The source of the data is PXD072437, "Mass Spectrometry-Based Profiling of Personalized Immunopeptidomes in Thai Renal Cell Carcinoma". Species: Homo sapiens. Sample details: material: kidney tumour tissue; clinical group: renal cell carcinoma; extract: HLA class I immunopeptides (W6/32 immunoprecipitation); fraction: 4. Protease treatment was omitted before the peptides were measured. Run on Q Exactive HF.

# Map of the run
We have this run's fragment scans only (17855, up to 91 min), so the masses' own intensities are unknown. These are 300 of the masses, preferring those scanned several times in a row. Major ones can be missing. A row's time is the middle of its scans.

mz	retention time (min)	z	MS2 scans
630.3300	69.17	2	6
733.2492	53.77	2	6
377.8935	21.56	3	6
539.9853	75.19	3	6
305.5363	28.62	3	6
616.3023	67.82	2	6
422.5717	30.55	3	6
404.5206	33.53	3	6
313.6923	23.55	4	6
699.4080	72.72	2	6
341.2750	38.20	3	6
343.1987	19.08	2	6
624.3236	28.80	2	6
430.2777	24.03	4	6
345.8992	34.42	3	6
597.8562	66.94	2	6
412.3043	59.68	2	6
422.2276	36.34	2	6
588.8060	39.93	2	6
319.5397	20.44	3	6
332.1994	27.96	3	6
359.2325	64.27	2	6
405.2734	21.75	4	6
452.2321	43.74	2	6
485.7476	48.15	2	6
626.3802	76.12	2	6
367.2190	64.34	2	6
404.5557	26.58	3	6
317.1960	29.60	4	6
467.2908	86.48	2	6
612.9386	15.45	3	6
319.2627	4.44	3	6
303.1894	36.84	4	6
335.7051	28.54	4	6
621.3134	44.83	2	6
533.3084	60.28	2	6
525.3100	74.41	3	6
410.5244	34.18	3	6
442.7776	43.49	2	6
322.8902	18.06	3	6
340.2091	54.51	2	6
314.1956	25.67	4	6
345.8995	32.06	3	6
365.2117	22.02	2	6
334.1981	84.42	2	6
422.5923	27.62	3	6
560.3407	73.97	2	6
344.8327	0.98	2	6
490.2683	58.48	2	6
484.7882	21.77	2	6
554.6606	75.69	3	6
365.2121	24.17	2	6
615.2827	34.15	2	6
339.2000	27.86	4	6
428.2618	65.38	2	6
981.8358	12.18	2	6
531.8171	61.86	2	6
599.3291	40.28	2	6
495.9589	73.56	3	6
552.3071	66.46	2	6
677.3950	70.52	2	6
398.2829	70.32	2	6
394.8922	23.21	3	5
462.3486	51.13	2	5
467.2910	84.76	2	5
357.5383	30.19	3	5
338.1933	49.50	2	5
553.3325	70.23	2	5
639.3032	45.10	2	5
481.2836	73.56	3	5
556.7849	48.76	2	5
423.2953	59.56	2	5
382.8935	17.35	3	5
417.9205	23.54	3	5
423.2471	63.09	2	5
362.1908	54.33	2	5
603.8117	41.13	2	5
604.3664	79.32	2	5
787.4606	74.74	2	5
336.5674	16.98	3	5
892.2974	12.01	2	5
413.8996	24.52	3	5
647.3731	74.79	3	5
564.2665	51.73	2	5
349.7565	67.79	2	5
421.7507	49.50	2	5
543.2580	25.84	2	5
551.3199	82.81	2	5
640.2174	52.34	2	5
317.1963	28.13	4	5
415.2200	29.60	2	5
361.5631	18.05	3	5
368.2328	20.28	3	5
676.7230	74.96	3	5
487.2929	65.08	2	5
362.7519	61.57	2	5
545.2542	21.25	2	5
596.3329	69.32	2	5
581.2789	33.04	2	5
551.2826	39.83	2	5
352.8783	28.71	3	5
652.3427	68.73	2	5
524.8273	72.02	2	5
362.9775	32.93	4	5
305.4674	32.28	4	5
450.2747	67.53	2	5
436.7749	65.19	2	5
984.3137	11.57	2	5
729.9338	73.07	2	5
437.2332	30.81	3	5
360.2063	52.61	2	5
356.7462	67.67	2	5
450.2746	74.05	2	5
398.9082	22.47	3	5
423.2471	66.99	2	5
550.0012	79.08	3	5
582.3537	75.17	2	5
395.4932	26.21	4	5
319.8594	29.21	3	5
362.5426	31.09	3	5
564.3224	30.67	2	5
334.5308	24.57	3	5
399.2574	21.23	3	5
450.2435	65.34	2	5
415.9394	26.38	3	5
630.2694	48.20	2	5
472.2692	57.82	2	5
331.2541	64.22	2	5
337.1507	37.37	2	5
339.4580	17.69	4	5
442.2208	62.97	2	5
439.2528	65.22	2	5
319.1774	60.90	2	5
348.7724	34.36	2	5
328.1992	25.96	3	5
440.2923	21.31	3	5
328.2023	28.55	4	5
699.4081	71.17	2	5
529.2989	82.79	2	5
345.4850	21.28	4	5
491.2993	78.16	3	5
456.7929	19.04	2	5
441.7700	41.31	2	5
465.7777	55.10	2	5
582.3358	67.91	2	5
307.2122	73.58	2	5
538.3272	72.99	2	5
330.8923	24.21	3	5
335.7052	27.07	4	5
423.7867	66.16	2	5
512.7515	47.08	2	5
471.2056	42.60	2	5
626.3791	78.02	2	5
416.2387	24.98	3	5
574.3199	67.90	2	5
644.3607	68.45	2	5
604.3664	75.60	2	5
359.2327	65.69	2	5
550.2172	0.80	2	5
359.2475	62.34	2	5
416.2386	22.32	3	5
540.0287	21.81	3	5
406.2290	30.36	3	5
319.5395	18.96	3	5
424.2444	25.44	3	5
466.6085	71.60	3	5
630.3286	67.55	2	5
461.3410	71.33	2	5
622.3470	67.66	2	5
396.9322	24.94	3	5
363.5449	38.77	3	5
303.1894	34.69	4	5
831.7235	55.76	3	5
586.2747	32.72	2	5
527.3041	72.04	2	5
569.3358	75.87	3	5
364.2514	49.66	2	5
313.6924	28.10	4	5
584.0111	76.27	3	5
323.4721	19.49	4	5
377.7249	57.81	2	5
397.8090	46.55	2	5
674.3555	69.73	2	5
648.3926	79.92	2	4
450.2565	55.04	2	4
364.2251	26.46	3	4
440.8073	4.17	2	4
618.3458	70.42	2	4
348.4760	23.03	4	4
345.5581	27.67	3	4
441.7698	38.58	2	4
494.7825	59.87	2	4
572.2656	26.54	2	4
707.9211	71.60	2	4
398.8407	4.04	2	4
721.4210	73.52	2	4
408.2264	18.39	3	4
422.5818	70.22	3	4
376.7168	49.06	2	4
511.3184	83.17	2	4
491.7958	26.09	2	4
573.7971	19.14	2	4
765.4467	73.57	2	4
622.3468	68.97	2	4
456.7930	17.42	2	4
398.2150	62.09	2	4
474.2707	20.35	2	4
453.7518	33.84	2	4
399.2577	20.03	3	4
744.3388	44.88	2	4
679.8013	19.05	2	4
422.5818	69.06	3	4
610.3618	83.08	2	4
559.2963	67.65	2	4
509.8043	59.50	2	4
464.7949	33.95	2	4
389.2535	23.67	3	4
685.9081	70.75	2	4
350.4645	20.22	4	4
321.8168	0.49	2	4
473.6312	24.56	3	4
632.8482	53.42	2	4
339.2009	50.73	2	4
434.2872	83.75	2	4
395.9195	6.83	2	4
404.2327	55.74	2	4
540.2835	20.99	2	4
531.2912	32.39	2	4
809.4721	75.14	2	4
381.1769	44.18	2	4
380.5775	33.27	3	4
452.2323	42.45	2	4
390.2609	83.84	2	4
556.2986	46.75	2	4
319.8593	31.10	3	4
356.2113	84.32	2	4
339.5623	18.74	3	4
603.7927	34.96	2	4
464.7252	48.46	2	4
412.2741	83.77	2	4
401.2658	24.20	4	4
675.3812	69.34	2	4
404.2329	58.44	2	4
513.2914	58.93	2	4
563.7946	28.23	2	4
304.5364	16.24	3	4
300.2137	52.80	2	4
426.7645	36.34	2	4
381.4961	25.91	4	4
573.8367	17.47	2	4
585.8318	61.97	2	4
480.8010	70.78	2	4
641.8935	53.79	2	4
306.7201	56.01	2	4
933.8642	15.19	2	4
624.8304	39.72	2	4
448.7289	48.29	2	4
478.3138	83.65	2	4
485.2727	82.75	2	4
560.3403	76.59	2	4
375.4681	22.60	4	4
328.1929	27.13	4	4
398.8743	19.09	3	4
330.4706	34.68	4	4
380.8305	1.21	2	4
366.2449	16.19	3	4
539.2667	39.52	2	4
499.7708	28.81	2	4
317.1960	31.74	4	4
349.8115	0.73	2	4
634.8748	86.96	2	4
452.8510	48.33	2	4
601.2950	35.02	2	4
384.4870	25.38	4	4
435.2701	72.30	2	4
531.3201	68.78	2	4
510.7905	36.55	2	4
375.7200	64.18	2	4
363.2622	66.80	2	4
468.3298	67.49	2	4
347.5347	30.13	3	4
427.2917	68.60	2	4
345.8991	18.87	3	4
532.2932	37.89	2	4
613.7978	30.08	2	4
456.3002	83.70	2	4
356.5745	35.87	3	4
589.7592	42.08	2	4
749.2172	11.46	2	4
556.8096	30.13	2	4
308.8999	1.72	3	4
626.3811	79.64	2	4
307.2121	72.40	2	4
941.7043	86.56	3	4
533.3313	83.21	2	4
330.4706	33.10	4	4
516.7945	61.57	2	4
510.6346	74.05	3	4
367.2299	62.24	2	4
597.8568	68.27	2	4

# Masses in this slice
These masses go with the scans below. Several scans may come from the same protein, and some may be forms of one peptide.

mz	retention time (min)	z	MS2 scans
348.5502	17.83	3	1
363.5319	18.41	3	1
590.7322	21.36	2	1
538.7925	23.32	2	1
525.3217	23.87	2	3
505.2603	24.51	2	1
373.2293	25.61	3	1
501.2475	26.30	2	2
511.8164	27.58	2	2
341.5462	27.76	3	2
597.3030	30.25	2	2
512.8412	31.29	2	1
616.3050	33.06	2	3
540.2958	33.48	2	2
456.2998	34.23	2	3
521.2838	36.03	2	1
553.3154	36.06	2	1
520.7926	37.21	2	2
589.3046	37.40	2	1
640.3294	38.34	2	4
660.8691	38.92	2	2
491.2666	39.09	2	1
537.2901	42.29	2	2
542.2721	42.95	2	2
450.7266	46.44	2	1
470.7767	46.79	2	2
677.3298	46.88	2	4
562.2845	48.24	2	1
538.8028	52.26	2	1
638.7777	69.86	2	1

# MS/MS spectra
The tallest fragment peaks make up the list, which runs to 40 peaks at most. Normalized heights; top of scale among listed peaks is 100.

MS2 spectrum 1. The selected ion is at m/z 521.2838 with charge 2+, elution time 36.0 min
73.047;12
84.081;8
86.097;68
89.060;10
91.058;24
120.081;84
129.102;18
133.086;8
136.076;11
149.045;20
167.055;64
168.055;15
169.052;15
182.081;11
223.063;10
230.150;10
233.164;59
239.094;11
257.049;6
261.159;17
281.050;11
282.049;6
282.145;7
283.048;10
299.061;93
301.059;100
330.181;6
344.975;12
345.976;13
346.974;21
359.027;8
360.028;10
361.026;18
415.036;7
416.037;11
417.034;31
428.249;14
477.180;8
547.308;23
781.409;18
Assigned peaks:
| m/z | ion |
|---|---|
| 547.308 | y5 |
| 781.409 | y7 |
| 261.159 | b2 |
| 230.150 | y2-H2O |
| 330.181 | b3-H2O |
| 233.164 | a2 |
| 428.249 | int(PTTK) |
| 84.081 | immonium K-NH3 |
| 86.097 | immonium L/I |
| 120.081 | immonium F |
Likeliest peptide: FLSFPTTKT
Posterior probability: 0.70
Alternative assignments: none of these 0.30

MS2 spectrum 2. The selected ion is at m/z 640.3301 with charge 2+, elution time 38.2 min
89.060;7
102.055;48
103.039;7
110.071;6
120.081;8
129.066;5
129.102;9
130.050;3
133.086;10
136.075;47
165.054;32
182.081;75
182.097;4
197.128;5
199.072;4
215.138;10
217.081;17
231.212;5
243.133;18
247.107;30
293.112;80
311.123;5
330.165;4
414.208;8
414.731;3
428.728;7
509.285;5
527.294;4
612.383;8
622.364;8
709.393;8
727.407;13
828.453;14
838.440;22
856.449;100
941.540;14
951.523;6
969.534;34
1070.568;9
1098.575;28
Assigned peaks:
| m/z | ion |
|---|---|
| 182.081 | y1 |
| 311.123 | y2 |
| 414.208 | b3 |
| 527.294 | b4 |
| 727.407 | b6 |
| 856.449 | b7 |
| 428.728 | b7++ |
| 969.534 | b8 |
| 1098.575 | b9 |
| 293.112 | y2-H2O |
| 509.285 | b4-H2O |
| 622.364 | b5-H2O |
| 709.393 | b6-H2O |
| 838.440 | b7-H2O |
| 951.523 | b8-H2O |
| 102.055 | a1 |
| 828.453 | a7 |
| 941.540 | a8 |
| 1070.568 | a9 |
| 199.072 | int(SE-H2O) |
| 215.138 | int(EI-CO) |
| 217.081 | int(SE) |
| 243.133 | int(EI) |
| 330.165 | int(ISE) |
| 136.075 | immonium Y |
Likeliest peptide: EQRLISEIEY
Posterior probability: 0.99

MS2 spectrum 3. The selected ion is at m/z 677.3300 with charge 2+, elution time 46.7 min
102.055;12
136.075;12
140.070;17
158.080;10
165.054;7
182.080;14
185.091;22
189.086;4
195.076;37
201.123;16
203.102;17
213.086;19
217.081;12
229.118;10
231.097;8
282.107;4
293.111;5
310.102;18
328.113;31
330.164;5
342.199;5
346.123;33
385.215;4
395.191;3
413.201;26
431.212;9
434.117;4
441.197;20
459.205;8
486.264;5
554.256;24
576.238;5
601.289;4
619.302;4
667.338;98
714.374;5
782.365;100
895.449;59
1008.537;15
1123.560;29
Assigned peaks:
| m/z | ion |
|---|---|
| 182.080 | y1 |
| 554.256 | y4 |
| 667.338 | y5 |
| 782.365 | y6 |
| 895.449 | y7 |
| 1008.537 | y8 |
| 1123.560 | y9 |
| 231.097 | b2 |
| 346.123 | b3 |
| 459.205 | b4 |
| 293.111 | y2-H2O |
| 213.086 | b2-H2O |
| 328.113 | b3-H2O |
| 441.197 | b4-H2O |
| 102.055 | a1 |
| 203.102 | a2 |
| 431.212 | a4 |
| 189.086 | int(TD-CO) |
| 201.123 | int(DL-CO) |
| 217.081 | int(TD) |
| 229.118 | int(DL) |
| 330.164 | int(TDL) |
| 342.199 | int(DLL) |
| 385.215 | int(DIR) |
| 486.264 | int(IRSE) |
| 136.075 | immonium Y |
Likeliest peptide: ETDLLDIRSEY
Posterior probability: 0.99

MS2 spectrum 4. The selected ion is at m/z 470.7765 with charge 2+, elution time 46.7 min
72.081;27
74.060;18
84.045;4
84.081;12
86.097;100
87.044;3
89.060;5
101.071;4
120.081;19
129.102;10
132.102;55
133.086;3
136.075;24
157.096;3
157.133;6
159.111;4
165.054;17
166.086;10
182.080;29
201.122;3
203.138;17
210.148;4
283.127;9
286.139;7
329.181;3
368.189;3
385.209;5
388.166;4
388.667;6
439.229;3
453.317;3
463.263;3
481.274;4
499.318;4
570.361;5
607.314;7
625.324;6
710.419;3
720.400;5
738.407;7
Assigned peaks:
| m/z | ion |
|---|---|
| 132.102 | y1 |
| 203.138 | y2 |
| 368.189 | b3 |
| 481.274 | b4 |
| 625.324 | b6 |
| 738.407 | b7 |
| 463.263 | b4-H2O |
| 607.314 | b6-H2O |
| 720.400 | b7-H2O |
| 84.045 | a1 |
| 710.419 | a7 |
| 201.122 | int(SL) |
| 329.181 | int(GSLA) |
| 84.081 | immonium K-NH3 |
| 86.097 | immonium L/I |
| 101.071 | immonium Q |
Likeliest peptide: (-17.03)-QQKLGSLAL
Posterior probability: 0.99

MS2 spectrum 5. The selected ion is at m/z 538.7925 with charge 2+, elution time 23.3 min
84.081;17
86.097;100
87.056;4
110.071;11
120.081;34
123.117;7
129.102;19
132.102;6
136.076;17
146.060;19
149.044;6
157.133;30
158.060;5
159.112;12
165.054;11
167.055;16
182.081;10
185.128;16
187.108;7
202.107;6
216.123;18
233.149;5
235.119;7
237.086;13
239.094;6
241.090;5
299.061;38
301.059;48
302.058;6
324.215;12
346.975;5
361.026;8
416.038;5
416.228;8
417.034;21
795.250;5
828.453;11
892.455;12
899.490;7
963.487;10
Assigned peaks:
| m/z | ion |
|---|---|
| 132.102 | y1 |
| 233.149 | y2 |
| 892.455 | y7 |
| 963.487 | y8 |
| 185.128 | b2 |
| 828.453 | y7-CH4SO |
| 899.490 | y8-CH4SO |
| 157.133 | a2 |
| 86.097 | immonium L/I |
| 87.056 | immonium N |
Likeliest peptide: LANERLM(+15.99)TL
Posterior probability: 0.99

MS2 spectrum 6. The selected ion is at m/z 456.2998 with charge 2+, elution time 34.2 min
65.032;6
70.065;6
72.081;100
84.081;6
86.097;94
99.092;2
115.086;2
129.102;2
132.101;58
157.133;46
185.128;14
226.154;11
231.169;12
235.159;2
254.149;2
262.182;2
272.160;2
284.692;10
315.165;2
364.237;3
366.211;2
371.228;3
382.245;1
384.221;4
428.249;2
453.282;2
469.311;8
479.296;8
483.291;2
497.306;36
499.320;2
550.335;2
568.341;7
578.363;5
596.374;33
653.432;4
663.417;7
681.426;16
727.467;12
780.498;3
Assigned peaks:
| m/z | ion |
|---|---|
| 132.101 | y1 |
| 231.169 | y2 |
| 727.467 | y7 |
| 185.128 | b2 |
| 384.221 | b4 |
| 497.306 | b5 |
| 681.426 | b7 |
| 780.498 | b8 |
| 366.211 | b4-H2O |
| 479.296 | b5-H2O |
| 663.417 | b7-H2O |
| 157.133 | a2 |
| 469.311 | a5 |
| 653.432 | a7 |
| 72.081 | immonium V |
| 86.097 | immonium L/I |
Likeliest peptide: LAAQILAVL
Posterior probability: 0.85
Alternative assignments: none of these 0.15

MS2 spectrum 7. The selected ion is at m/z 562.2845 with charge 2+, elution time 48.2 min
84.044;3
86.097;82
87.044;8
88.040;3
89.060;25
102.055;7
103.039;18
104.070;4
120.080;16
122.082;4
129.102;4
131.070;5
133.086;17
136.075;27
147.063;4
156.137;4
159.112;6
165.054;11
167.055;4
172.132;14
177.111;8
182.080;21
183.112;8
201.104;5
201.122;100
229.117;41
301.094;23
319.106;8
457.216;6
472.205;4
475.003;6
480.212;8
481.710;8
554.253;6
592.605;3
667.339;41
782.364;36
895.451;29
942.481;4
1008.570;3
Compared with scan 3, the neutral mass is about 230.09 Da lighter. Shared peaks include scan 3's y1, y4, y5, y6 and y7. Moved by the same mass: that scan's b4 to 229.117 (b2 here).
Assigned peaks:
| m/z | ion |
|---|---|
| 182.080 | y1 |
| 554.253 | y4 |
| 667.339 | y5 |
| 782.364 | y6 |
| 895.451 | y7 |
| 229.117 | b2 |
| 942.481 | b8 |
| 88.040 | a1 |
| 201.122 | a2 |
| 84.044 | immonium E-H2O |
| 86.097 | immonium L/I |
| 102.055 | immonium E |
| 136.075 | immonium Y |
Likeliest peptide: DLLDIRSEY
Posterior probability: 0.99

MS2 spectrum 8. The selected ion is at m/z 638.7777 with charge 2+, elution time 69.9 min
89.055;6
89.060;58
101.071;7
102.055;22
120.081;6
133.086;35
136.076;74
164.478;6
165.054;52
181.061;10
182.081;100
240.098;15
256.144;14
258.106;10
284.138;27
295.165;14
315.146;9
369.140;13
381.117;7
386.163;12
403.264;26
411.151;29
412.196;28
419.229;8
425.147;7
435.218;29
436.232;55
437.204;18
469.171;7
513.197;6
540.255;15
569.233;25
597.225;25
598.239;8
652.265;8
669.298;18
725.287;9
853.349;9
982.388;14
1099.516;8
Assigned peaks:
| m/z | ion |
|---|---|
| 182.081 | y1 |
| 295.165 | y2 |
| 411.151 | b4 |
| 597.225 | b5 |
| 725.287 | b6 |
| 853.349 | b7 |
| 982.388 | b8 |
| 181.061 | b2-H2O |
| 569.233 | a5 |
| 386.163 | int(QQE) |
| 412.196 | int(PWQ) |
| 540.255 | int(PWQQ) |
| 669.298 | int(PWQQE) |
| 101.071 | immonium Q |
| 102.055 | immonium E |
| 136.076 | immonium Y |
Likeliest peptide: (-17.03)-QSDPWQQELY
Posterior probability: 0.99

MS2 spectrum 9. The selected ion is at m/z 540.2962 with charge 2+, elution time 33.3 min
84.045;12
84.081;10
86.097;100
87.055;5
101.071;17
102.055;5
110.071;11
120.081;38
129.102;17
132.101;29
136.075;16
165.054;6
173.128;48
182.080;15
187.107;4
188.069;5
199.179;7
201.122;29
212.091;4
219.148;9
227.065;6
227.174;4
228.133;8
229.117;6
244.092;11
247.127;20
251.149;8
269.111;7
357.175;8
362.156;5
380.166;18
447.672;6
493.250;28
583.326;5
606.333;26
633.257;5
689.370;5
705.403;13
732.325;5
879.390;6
Assigned peaks:
| m/z | ion |
|---|---|
| 132.101 | y1 |
| 247.127 | y2 |
| 380.166 | b3 |
| 493.250 | b4 |
| 606.333 | b5 |
| 705.403 | b6 |
| 229.117 | y2-H2O |
| 357.175 | y3-H2O |
| 362.156 | b3-H2O |
| 87.055 | a1 |
| 199.179 | int(LI-CO) |
| 227.174 | int(LI) |
| 228.133 | int(VQ) |
| 244.092 | int(QD) |
| 251.149 | int(HL) |
| 84.045 | immonium Q-NH3 |
| 86.097 | immonium L/I |
| 101.071 | immonium Q |
| 110.071 | immonium H |
Likeliest peptide: NQHLIVQDL
Posterior probability: 0.99

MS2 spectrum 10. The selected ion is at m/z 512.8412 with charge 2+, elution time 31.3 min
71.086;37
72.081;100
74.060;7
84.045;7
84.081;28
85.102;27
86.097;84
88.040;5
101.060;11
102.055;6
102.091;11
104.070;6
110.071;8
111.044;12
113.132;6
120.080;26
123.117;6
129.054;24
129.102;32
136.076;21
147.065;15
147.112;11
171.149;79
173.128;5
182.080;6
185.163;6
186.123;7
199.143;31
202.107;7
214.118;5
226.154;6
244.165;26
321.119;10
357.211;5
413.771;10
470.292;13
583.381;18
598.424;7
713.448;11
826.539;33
Assigned peaks:
| m/z | ion |
|---|---|
| 147.112 | y1 |
| 244.165 | y2 |
| 598.424 | y5 |
| 713.448 | y6 |
| 826.539 | y7 |
| 413.771 | y7++ |
| 199.143 | b2 |
| 129.102 | y1-H2O |
| 226.154 | y2-H2O |
| 171.149 | a2 |
| 357.211 | int(LDK) |
| 470.292 | int(LDKL) |
| 72.081 | immonium V |
| 84.081 | immonium K-NH3 |
| 86.097 | immonium L/I |
| 88.040 | immonium D |
Likeliest peptide: VVLDKLLPK
Posterior probability: 0.99

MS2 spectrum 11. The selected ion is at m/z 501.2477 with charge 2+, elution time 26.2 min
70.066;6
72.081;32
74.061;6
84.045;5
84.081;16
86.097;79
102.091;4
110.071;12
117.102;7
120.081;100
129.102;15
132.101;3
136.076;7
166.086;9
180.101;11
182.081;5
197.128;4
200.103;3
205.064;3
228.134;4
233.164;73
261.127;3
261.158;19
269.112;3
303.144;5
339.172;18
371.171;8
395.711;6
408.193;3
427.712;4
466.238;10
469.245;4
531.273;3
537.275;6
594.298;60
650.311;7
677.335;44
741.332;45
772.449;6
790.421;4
Assigned peaks:
| m/z | ion |
|---|---|
| 166.086 | y1 |
| 466.238 | y4 |
| 537.275 | y5 |
| 594.298 | y6 |
| 741.332 | y7 |
| 371.171 | y7++ |
| 427.712 | y8++ |
| 261.158 | b2 |
| 408.193 | b3 |
| 677.335 | y7-CH4SO |
| 339.172 | y7-CH4SO++ |
| 790.421 | y8-CH4SO |
| 395.711 | y8-CH4SO++ |
| 233.164 | a2 |
| 469.245 | precursor-CH4SO++ |
| 205.064 | int(M(+15.99)G) |
| 261.127 | int(LM(+15.99)) |
| 86.097 | immonium L/I |
| 120.081 | immonium F |
Likeliest peptide: FLM(+15.99)GASRGF
Posterior probability: 0.99

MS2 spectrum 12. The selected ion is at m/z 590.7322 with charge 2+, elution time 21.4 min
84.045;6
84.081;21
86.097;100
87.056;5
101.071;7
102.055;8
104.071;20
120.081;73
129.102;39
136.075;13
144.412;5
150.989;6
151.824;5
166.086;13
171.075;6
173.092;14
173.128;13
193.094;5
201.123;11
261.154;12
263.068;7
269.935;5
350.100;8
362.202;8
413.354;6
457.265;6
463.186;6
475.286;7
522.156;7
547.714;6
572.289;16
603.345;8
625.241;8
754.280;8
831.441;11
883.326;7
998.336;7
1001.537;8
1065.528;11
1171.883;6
Assigned peaks: -
Likeliest peptide: none found

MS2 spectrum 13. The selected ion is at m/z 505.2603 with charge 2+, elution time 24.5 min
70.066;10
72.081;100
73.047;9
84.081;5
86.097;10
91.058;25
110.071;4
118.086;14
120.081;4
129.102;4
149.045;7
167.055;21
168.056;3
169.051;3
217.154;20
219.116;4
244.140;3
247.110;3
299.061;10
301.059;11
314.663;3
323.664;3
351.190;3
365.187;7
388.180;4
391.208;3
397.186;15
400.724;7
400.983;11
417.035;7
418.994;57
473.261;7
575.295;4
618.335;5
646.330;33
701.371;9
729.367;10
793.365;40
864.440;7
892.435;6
Assigned peaks:
| m/z | ion |
|---|---|
| 118.086 | y1 |
| 217.154 | y2 |
| 244.140 | b2 |
| 391.208 | b3 |
| 575.295 | b5 |
| 646.330 | b6 |
| 793.365 | b7 |
| 397.186 | b7++ |
| 892.435 | b8 |
| 314.663 | b6-H2O++ |
| 729.367 | b7-CH4SO |
| 388.180 | b7-H2O++ |
| 618.335 | a6 |
| 864.440 | a8 |
| 473.261 | precursor-CH4SO++ |
| 219.116 | int(M(+15.99)V-CO) |
| 247.110 | int(M(+15.99)V) |
| 70.066 | immonium P |
| 72.081 | immonium V |
| 120.081 | immonium F |
Likeliest peptide: SRFPSAM(+15.99)VV
Posterior probability: 0.99

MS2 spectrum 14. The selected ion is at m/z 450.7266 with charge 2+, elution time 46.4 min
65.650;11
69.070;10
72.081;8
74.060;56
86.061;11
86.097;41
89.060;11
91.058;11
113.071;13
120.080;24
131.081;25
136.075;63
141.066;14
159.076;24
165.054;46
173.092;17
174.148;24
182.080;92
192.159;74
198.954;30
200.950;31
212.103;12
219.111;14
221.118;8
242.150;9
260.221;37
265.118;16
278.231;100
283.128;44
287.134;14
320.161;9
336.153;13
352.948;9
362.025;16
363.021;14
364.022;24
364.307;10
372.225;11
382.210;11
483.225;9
Assigned peaks:
| m/z | ion |
|---|---|
| 182.080 | y1 |
| 283.128 | y2 |
| 159.076 | b2 |
| 287.134 | b4 |
| 265.118 | y2-H2O |
| 336.153 | y3-H2O |
| 483.225 | y4-H2O |
| 141.066 | b2-H2O |
| 212.103 | b3-H2O |
| 382.210 | b5-H2O |
| 131.081 | a2 |
| 242.150 | int(AGI) |
| 320.161 | int(FAT) |
| 74.060 | immonium T |
| 86.097 | immonium L/I |
| 120.080 | immonium F |
| 136.075 | immonium Y |
Likeliest peptide: GTAGIFATY
Posterior probability: 0.95

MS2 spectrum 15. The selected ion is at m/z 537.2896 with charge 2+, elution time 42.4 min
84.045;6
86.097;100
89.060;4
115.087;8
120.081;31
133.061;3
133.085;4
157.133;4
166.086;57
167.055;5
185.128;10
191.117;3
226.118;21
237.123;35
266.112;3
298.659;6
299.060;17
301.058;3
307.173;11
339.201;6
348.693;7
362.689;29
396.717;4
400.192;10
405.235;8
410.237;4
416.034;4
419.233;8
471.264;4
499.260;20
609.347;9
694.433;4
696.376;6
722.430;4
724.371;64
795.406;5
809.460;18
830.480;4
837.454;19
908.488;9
Assigned peaks:
| m/z | ion |
|---|---|
| 166.086 | y1 |
| 237.123 | y2 |
| 830.480 | y7 |
| 400.192 | b3 |
| 499.260 | b4 |
| 298.659 | b5++ |
| 724.371 | b6 |
| 362.689 | b6++ |
| 837.454 | b7 |
| 419.233 | b7++ |
| 908.488 | b8 |
| 471.264 | y8-NH3++ |
| 696.376 | a6 |
| 809.460 | a7 |
| 157.133 | int(IA-CO) |
| 185.128 | int(IA) |
| 226.118 | int(PQ) |
| 339.201 | int(PQI) |
| 410.237 | int(PQIA) |
| 84.045 | immonium Q-NH3 |
| 86.097 | immonium L/I |
| 120.081 | immonium F |
Likeliest peptide: DQRVPQIAF
Posterior probability: 0.99

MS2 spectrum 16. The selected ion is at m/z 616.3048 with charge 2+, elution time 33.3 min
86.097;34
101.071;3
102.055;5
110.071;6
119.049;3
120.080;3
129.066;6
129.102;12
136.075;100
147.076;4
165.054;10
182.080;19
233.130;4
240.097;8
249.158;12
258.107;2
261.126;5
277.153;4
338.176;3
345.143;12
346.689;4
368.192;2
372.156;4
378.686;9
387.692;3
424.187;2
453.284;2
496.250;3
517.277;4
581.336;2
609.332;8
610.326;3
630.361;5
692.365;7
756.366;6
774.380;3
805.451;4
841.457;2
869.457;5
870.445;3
Assigned peaks:
| m/z | ion |
|---|---|
| 182.080 | y1 |
| 345.143 | y2 |
| 258.107 | b2 |
| 774.380 | b6 |
| 387.692 | b6++ |
| 240.097 | b2-H2O |
| 368.192 | b3-H2O |
| 496.250 | b4-H2O |
| 609.332 | b5-H2O |
| 756.366 | b6-H2O |
| 378.686 | b6-H2O++ |
| 869.457 | b7-H2O |
| 102.055 | a1 |
| 233.130 | int(LM(+15.99)-CO) |
| 249.158 | int(LY-CO) |
| 261.126 | int(LM(+15.99)) |
| 277.153 | int(LY) |
| 424.187 | int(M(+15.99)LY) |
| 517.277 | int(KQLM(+15.99)) |
| 86.097 | immonium L/I |
| 101.071 | immonium Q |
| 136.075 | immonium Y |
| 610.326 | b5-H2O M+1 |
Likeliest peptide: EQKQLM(+15.99)LYY
Posterior probability: 0.99

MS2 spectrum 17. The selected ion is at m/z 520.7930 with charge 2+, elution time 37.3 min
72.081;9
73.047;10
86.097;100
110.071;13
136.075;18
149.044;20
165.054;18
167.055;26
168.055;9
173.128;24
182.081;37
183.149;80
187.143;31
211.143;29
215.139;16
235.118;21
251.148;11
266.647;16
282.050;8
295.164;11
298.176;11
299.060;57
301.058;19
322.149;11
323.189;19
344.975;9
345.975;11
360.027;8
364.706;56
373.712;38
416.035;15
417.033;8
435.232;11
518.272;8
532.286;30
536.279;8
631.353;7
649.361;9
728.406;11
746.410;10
Assigned peaks:
| m/z | ion |
|---|---|
| 182.081 | y1 |
| 295.164 | y2 |
| 211.143 | b2 |
| 298.176 | b3 |
| 532.286 | b5 |
| 266.647 | b5++ |
| 323.189 | b6++ |
| 746.410 | b7 |
| 373.712 | b7++ |
| 728.406 | b7-H2O |
| 364.706 | b7-H2O++ |
| 183.149 | a2 |
| 187.143 | int(IT-CO) |
| 215.139 | int(IT) |
| 235.118 | int(PH) |
| 251.148 | int(HI) |
| 322.149 | int(SPH) |
| 435.232 | int(LSPH) |
| 86.097 | immonium L/I |
| 110.071 | immonium H |
| 136.075 | immonium Y |
Likeliest peptide: PLSPHITIY
Posterior probability: 0.99

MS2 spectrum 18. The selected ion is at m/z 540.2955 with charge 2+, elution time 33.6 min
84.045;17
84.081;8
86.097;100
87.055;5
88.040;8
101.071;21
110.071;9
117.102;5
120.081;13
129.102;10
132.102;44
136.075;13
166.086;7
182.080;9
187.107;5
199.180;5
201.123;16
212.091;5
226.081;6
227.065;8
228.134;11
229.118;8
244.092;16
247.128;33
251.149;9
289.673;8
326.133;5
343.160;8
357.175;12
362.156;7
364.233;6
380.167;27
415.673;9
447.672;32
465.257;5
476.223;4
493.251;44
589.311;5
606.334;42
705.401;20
The same precursor as scan 9 and at about the same time. The peaks in common include that scan's b3, b4, b5, b6, y1 and y2.
Assigned peaks:
| m/z | ion |
|---|---|
| 132.102 | y1 |
| 247.128 | y2 |
| 380.167 | b3 |
| 493.251 | b4 |
| 606.334 | b5 |
| 705.401 | b6 |
| 229.118 | y2-H2O |
| 357.175 | y3-H2O |
| 226.081 | b2-NH3 |
| 362.156 | b3-H2O |
| 476.223 | b4-NH3 |
| 589.311 | b5-NH3 |
| 87.055 | a1 |
| 465.257 | a4 |
| 228.134 | int(VQ) |
| 244.092 | int(QD) |
| 251.149 | int(HL) |
| 343.160 | int(VQD) |
| 364.233 | int(HLI) |
| 84.045 | immonium Q-NH3 |
| 86.097 | immonium L/I |
| 88.040 | immonium D |
| 101.071 | immonium Q |
| 110.071 | immonium H |
Likeliest peptide: NQHLIVQDL
Posterior probability: 0.99

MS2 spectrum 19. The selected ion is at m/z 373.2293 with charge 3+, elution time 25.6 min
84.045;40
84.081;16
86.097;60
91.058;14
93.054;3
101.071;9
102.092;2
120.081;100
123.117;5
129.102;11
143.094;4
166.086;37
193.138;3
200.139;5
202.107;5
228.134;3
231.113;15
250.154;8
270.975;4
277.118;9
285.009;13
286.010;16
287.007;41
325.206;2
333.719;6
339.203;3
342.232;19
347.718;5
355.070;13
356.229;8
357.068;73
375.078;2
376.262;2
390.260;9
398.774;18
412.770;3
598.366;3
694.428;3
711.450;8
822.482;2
Assigned peaks:
| m/z | ion |
|---|---|
| 166.086 | y1 |
| 598.366 | b5 |
| 711.450 | b6 |
| 356.229 | b6++ |
| 412.770 | b7++ |
| 277.118 | y2-NH3 |
| 120.081 | b2-H2O++ |
| 694.428 | b6-NH3 |
| 347.718 | b6-NH3++ |
| 84.045 | immonium Q-NH3 |
| 84.081 | immonium K-NH3 |
| 86.097 | immonium L/I |
| 101.071 | immonium Q |
Likeliest peptide: KQKVNIIQF
Posterior probability: 0.99

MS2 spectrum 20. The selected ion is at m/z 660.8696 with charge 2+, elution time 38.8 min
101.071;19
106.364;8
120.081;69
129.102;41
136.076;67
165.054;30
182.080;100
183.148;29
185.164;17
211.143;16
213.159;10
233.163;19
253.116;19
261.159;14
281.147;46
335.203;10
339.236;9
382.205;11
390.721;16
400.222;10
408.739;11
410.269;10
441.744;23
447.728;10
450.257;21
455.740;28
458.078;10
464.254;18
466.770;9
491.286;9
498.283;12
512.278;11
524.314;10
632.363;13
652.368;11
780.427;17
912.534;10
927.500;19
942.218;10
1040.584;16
Assigned peaks:
| m/z | ion |
|---|---|
| 182.080 | y1 |
| 281.147 | y2 |
| 211.143 | b2 |
| 339.236 | b3 |
| 410.269 | b4 |
| 524.314 | b5 |
| 652.368 | b6 |
| 780.427 | b7 |
| 390.721 | b7++ |
| 927.500 | b8 |
| 464.254 | b8++ |
| 1040.584 | b9 |
| 382.205 | b7-NH3++ |
| 455.740 | b8-NH3++ |
| 512.278 | b9-NH3++ |
| 183.148 | a2 |
| 185.164 | int(LV-CO) |
| 213.159 | int(LV) |
| 233.163 | int(FL-CO) |
| 261.159 | int(FL) |
| 101.071 | immonium Q |
| 120.081 | immonium F |
| 136.076 | immonium Y |
Likeliest peptide: PLKANQQFLVY
Posterior probability: 0.99

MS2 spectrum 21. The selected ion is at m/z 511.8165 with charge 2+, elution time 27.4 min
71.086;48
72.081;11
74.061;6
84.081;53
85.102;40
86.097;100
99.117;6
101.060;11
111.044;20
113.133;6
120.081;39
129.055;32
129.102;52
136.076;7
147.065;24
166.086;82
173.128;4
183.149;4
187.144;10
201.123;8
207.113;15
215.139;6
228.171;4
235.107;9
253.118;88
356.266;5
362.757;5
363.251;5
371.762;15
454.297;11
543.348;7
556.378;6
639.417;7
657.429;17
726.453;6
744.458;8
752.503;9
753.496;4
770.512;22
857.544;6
Assigned peaks:
| m/z | ion |
|---|---|
| 166.086 | y1 |
| 253.118 | y2 |
| 228.171 | b2 |
| 356.266 | b3 |
| 556.378 | b5 |
| 657.429 | b6 |
| 770.512 | b7 |
| 857.544 | b8 |
| 235.107 | y2-H2O |
| 639.417 | b6-H2O |
| 752.503 | b7-H2O |
| 173.128 | int(SL-CO) |
| 187.144 | int(LT-CO) |
| 201.123 | int(SL) |
| 215.139 | int(LT) |
| 72.081 | immonium V |
| 74.061 | immonium T |
| 84.081 | immonium K-NH3 |
| 86.097 | immonium L/I |
| 120.081 | immonium F |
| 753.496 | b7-H2O M+1 |
Likeliest peptide: KVKSLTISF
Posterior probability: 0.99

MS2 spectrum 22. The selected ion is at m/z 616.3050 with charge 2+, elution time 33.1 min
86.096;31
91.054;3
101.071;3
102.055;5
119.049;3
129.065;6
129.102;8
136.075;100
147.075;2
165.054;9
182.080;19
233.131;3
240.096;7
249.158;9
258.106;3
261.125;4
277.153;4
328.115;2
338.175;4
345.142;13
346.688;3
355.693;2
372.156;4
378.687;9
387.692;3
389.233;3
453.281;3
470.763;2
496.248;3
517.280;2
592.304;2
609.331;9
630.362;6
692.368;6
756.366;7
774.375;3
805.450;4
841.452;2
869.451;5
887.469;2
The same precursor as scan 16 and at about the same time. The peaks in common include that scan's b2, b6, b6++, y1 and y2.
Assigned peaks:
| m/z | ion |
|---|---|
| 182.080 | y1 |
| 345.142 | y2 |
| 258.106 | b2 |
| 774.375 | b6 |
| 387.692 | b6++ |
| 240.096 | b2-H2O |
| 496.248 | b4-H2O |
| 609.331 | b5-H2O |
| 756.366 | b6-H2O |
| 378.687 | b6-H2O++ |
| 869.451 | b7-H2O |
| 102.055 | a1 |
| 233.131 | int(LM(+15.99)-CO) |
| 249.158 | int(LY-CO) |
| 261.125 | int(LM(+15.99)) |
| 277.153 | int(LY) |
| 517.280 | int(KQLM(+15.99)) |
| 86.096 | immonium L/I |
| 101.071 | immonium Q |
| 136.075 | immonium Y |
Likeliest peptide: EQKQLM(+15.99)LYY
Posterior probability: 0.99

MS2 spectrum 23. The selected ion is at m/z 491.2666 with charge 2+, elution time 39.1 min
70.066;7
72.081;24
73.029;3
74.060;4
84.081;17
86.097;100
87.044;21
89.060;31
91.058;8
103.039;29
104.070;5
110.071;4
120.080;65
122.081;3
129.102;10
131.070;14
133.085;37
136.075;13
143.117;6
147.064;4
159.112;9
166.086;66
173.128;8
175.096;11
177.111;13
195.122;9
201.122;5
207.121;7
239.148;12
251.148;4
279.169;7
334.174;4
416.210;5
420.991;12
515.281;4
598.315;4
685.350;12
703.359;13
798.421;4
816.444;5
Assigned peaks:
| m/z | ion |
|---|---|
| 166.086 | y1 |
| 279.169 | y2 |
| 416.210 | b4 |
| 515.281 | b5 |
| 703.359 | b7 |
| 816.444 | b8 |
| 598.315 | b6-H2O |
| 685.350 | b7-H2O |
| 173.128 | int(VT-CO) |
| 201.122 | int(VT) |
| 72.081 | immonium V |
| 74.060 | immonium T |
| 84.081 | immonium K-NH3 |
| 86.097 | immonium L/I |
| 120.080 | immonium F |
Likeliest peptide: KTADVTSLF
Posterior probability: 0.95

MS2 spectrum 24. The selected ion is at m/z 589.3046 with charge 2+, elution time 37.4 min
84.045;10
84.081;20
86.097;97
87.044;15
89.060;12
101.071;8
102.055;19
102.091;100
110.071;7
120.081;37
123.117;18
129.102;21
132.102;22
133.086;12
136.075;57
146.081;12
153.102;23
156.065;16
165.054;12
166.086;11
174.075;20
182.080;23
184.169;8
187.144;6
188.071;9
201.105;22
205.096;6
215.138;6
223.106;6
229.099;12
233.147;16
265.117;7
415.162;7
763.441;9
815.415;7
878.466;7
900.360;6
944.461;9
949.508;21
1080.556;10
Assigned peaks:
| m/z | ion |
|---|---|
| 182.080 | y1 |
| 763.441 | y7 |
| 878.466 | y8 |
| 949.508 | y9 |
| 1080.556 | y10 |
| 229.099 | b2 |
| 415.162 | b4 |
| 201.105 | a2 |
| 86.097 | immonium L/I |
| 136.075 | immonium Y |
Likeliest peptide: PMADAAGIIRY
Posterior probability: 0.99

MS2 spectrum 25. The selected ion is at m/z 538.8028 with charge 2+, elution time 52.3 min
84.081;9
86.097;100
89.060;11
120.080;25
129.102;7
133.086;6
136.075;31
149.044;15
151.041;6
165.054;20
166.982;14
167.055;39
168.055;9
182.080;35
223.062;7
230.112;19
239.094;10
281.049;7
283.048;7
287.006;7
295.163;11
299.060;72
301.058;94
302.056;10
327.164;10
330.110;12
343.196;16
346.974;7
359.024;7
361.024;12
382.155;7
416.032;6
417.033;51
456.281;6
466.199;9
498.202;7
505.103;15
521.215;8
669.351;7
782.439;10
Assigned peaks:
| m/z | ion |
|---|---|
| 182.080 | y1 |
| 295.163 | y2 |
| 230.112 | b2 |
| 343.196 | b3 |
| 456.281 | b4 |
| 782.439 | b8 |
| 327.164 | int(PGTA) |
| 86.097 | immonium L/I |
| 136.075 | immonium Y |
Likeliest peptide: TQIIPGTALY
Posterior probability: 0.99

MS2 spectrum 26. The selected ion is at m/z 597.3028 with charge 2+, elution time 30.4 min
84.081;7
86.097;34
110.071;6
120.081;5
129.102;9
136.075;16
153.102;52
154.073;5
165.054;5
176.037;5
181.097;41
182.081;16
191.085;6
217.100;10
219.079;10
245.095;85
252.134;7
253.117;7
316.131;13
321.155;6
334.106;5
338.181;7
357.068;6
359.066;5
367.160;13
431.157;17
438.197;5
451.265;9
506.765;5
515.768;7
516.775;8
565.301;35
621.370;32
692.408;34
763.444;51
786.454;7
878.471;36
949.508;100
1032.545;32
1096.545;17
Compared with scan 24, this peptide measures about 16.00 Da heavier. The peaks in common include that scan's y1, y7, y8 and y9. Shifted by that mass: that scan's b2 to 245.095, b4 to 431.157, y10 to 1096.545.
Assigned peaks:
| m/z | ion |
|---|---|
| 182.081 | y1 |
| 338.181 | y2 |
| 451.265 | y3 |
| 621.370 | y5 |
| 692.408 | y6 |
| 763.444 | y7 |
| 878.471 | y8 |
| 949.508 | y9 |
| 1096.545 | y10 |
| 245.095 | b2 |
| 316.131 | b3 |
| 431.157 | b4 |
| 506.765 | b10++ |
| 321.155 | y2-NH3 |
| 1032.545 | y10-CH4SO |
| 181.097 | b2-CH4SO |
| 252.134 | b3-CH4SO |
| 367.160 | b4-CH4SO |
| 438.197 | b5-CH4SO |
| 217.100 | a2 |
| 565.301 | precursor-CH4SO++ |
| 191.085 | int(M(+15.99)A-CO) |
| 219.079 | int(M(+15.99)A) |
| 334.106 | int(M(+15.99)AD) |
| 86.097 | immonium L/I |
| 136.075 | immonium Y |
Likeliest peptide: PM(+15.99)ADAAGIIRY
Posterior probability: 0.99

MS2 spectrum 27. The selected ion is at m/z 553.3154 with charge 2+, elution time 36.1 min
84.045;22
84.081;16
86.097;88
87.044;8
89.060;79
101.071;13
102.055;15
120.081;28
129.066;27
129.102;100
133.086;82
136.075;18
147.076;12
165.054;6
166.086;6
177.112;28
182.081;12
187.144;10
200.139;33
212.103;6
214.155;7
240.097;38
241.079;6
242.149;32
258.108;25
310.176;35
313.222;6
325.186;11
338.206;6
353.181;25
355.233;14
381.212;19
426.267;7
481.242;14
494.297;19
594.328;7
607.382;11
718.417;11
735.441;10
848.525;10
Assigned peaks:
| m/z | ion |
|---|---|
| 182.081 | y1 |
| 310.176 | y2 |
| 381.212 | y3 |
| 494.297 | y4 |
| 607.382 | y5 |
| 735.441 | y6 |
| 848.525 | y7 |
| 258.108 | b2 |
| 718.417 | y6-NH3 |
| 240.097 | b2-H2O |
| 241.079 | b2-NH3 |
| 353.181 | b3-H2O |
| 481.242 | b4-H2O |
| 594.328 | b5-H2O |
| 102.055 | a1 |
| 313.222 | int(LAK) |
| 355.233 | int(IQI) |
| 426.267 | int(QILA) |
| 84.045 | immonium E-H2O |
| 84.081 | immonium K-NH3 |
| 86.097 | immonium L/I |
| 101.071 | immonium Q |
| 136.075 | immonium Y |
Likeliest peptide: EQIQILAKY
Posterior probability: 0.99

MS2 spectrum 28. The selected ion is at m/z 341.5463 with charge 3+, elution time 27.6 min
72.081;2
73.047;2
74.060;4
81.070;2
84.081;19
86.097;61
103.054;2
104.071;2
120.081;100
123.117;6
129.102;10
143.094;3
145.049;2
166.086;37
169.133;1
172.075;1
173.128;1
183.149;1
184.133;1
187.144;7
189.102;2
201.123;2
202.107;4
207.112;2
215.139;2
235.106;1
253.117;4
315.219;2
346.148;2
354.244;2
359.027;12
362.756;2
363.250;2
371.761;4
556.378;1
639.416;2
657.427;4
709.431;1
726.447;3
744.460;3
Same neutral mass as scan 21, at another charge and at about the same time. Recurring here: scan 21's b5, b6, y1 and y2.
Assigned peaks:
| m/z | ion |
|---|---|
| 166.086 | y1 |
| 253.117 | y2 |
| 556.378 | b5 |
| 657.427 | b6 |
| 235.106 | y2-H2O |
| 639.416 | b6-H2O |
| 173.128 | int(SL-CO) |
| 187.144 | int(LT-CO) |
| 201.123 | int(SL) |
| 215.139 | int(LT) |
| 72.081 | immonium V |
| 74.060 | immonium T |
| 84.081 | immonium K-NH3 |
| 86.097 | immonium L/I |
| 120.081 | immonium F |
Likeliest peptide: KVKSLTISF
Posterior probability: 0.99

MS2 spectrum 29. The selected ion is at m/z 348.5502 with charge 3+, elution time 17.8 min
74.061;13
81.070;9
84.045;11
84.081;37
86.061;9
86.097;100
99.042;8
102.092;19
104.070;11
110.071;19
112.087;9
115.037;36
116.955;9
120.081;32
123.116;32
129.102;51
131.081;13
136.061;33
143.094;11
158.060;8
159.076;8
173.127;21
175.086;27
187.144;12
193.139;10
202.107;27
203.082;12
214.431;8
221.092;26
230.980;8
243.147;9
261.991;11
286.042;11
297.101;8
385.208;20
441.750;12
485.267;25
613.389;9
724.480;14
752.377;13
Assigned peaks: -
Likeliest peptide: no confident match

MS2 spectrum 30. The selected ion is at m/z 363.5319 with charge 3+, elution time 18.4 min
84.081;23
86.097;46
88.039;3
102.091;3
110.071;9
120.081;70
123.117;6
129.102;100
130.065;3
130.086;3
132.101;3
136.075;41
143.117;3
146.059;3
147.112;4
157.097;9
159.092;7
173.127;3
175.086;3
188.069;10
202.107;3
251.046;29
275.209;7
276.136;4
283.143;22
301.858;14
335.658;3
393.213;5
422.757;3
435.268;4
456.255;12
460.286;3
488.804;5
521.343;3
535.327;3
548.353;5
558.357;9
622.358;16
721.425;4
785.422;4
Assigned peaks:
| m/z | ion |
|---|---|
| 147.112 | y1 |
| 275.209 | y2 |
| 535.327 | y4 |
| 622.358 | y5 |
| 785.422 | y6 |
| 393.213 | y6++ |
| 157.097 | b2 |
| 130.086 | y1-NH3 |
| 558.357 | y5-CH4SO |
| 721.425 | y6-CH4SO |
| 129.102 | a2 |
| 276.136 | int(M(+15.99)K) |
| 84.081 | immonium K-NH3 |
| 86.097 | immonium L/I |
| 120.081 | immonium F |
| 136.075 | immonium Y |
Likeliest peptide: GVFYSIM(+15.99)KK
Posterior probability: 0.99

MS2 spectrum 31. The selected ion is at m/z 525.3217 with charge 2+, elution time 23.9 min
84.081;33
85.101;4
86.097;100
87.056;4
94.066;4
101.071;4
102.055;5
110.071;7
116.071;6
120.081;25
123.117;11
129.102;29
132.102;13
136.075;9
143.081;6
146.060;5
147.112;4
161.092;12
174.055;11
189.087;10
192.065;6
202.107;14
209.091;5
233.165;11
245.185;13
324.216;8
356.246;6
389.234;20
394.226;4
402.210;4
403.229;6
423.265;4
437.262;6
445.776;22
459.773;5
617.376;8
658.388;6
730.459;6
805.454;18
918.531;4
Assigned peaks:
| m/z | ion |
|---|---|
| 132.102 | y1 |
| 245.185 | y2 |
| 189.087 | b2 |
| 658.388 | b6 |
| 805.454 | b7 |
| 403.229 | b7++ |
| 918.531 | b8 |
| 459.773 | b8++ |
| 394.226 | b7-H2O++ |
| 161.092 | a2 |
| 84.081 | immonium K-NH3 |
| 86.097 | immonium L/I |
| 87.056 | immonium N |
| 120.081 | immonium F |
Likeliest peptide: STKKNVFII
Posterior probability: 0.99

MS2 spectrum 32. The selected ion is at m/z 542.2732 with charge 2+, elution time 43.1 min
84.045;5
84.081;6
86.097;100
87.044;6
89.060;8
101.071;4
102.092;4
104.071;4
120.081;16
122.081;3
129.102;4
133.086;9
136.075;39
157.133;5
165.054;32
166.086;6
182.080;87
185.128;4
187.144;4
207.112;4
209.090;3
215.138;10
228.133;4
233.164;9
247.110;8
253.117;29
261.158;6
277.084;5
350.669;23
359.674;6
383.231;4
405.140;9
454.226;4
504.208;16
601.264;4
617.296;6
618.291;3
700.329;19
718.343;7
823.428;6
Assigned peaks:
| m/z | ion |
|---|---|
| 182.080 | y1 |
| 253.117 | y2 |
| 247.110 | b2 |
| 504.208 | b4 |
| 617.296 | b5 |
| 718.343 | b6 |
| 700.329 | b6-H2O |
| 157.133 | int(LA-CO) |
| 185.128 | int(LA) |
| 187.144 | int(IT-CO) |
| 215.138 | int(IT) |
| 277.084 | int(M(+15.99)E) |
| 405.140 | int(M(+15.99)EQ) |
| 84.045 | immonium E-H2O |
| 86.097 | immonium L/I |
| 101.071 | immonium Q |
| 136.075 | immonium Y |
| 618.291 | b5 M+1 |
Likeliest peptide: VM(+15.99)EQITLAY
Posterior probability: 0.99

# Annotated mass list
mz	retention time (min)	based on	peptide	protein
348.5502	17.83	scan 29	unknown	-
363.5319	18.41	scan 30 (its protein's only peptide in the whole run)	GVFYSIM(+15.99)KK	VCPIP1 (rests on one peptide)
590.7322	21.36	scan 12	unknown	-
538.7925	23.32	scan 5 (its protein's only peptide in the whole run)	LANERLM(+15.99)TL	ADA2 (rests on one peptide)
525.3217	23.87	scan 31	STKKNVFII	VCP
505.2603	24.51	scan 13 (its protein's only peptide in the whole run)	SRFPSAM(+15.99)VV	HNF1B (rests on one peptide)
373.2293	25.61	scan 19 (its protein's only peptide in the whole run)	KQKVNIIQF	PARP4 (rests on one peptide)
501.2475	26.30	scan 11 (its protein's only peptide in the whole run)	FLM(+15.99)GASRGF	SLC17A3 (rests on one peptide)
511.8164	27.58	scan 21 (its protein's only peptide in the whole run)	KVKSLTISF	ARRDC3 (rests on one peptide)
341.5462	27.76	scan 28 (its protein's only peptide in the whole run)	KVKSLTISF	ARRDC3 (rests on one peptide)
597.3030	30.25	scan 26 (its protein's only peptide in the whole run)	PM(+15.99)ADAAGIIRY	ITGAX (rests on one peptide)
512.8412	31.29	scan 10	VVLDKLLPK	SMARCA5
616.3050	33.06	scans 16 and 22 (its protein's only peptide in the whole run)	EQKQLM(+15.99)LYY	CFAP298 (rests on one peptide)
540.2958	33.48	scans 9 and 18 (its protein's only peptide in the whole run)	NQHLIVQDL	NFKBIZ (rests on one peptide)
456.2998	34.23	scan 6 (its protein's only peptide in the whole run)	LAAQILAVL	TMEM101 (rests on one peptide)
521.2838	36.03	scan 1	FLSFPTTKT (uncertain)	HBA1 (or a close relative), if the peptide is right
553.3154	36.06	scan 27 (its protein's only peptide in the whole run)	EQIQILAKY	BACH1 (rests on one peptide)
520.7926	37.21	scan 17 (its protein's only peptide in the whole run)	PLSPHITIY	SDHC (rests on one peptide)
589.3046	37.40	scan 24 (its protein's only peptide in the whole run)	PMADAAGIIRY	ITGAX (rests on one peptide)
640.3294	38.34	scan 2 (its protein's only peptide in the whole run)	EQRLISEIEY	PALLD (rests on one peptide)
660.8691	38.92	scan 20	PLKANQQFLVY	FGG
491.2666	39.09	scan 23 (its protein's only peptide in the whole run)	KTADVTSLF	PIK3C2A (rests on one peptide)
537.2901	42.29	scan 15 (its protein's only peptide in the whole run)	DQRVPQIAF	COL6A3 (rests on one peptide)
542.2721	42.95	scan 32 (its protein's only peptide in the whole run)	VM(+15.99)EQITLAY	SLC39A1 (rests on one peptide)
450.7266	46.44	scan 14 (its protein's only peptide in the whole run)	GTAGIFATY	AQP3 (rests on one peptide)
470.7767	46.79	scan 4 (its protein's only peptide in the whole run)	(-17.03)-QQKLGSLAL	CDC37L1 (rests on one peptide)
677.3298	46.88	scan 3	ETDLLDIRSEY	ANXA11
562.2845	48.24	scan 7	DLLDIRSEY	ANXA11
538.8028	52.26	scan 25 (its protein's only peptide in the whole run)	TQIIPGTALY	KDM3B (rests on one peptide)
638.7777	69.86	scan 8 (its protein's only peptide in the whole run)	(-17.03)-QSDPWQQELY	ACADVL (rests on one peptide)

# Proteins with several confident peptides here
- Scans 3 and 7: 2 peptides of Annexin A11 (ANXA11, P50995). These scans cover residues 463-473 of its 505 residues.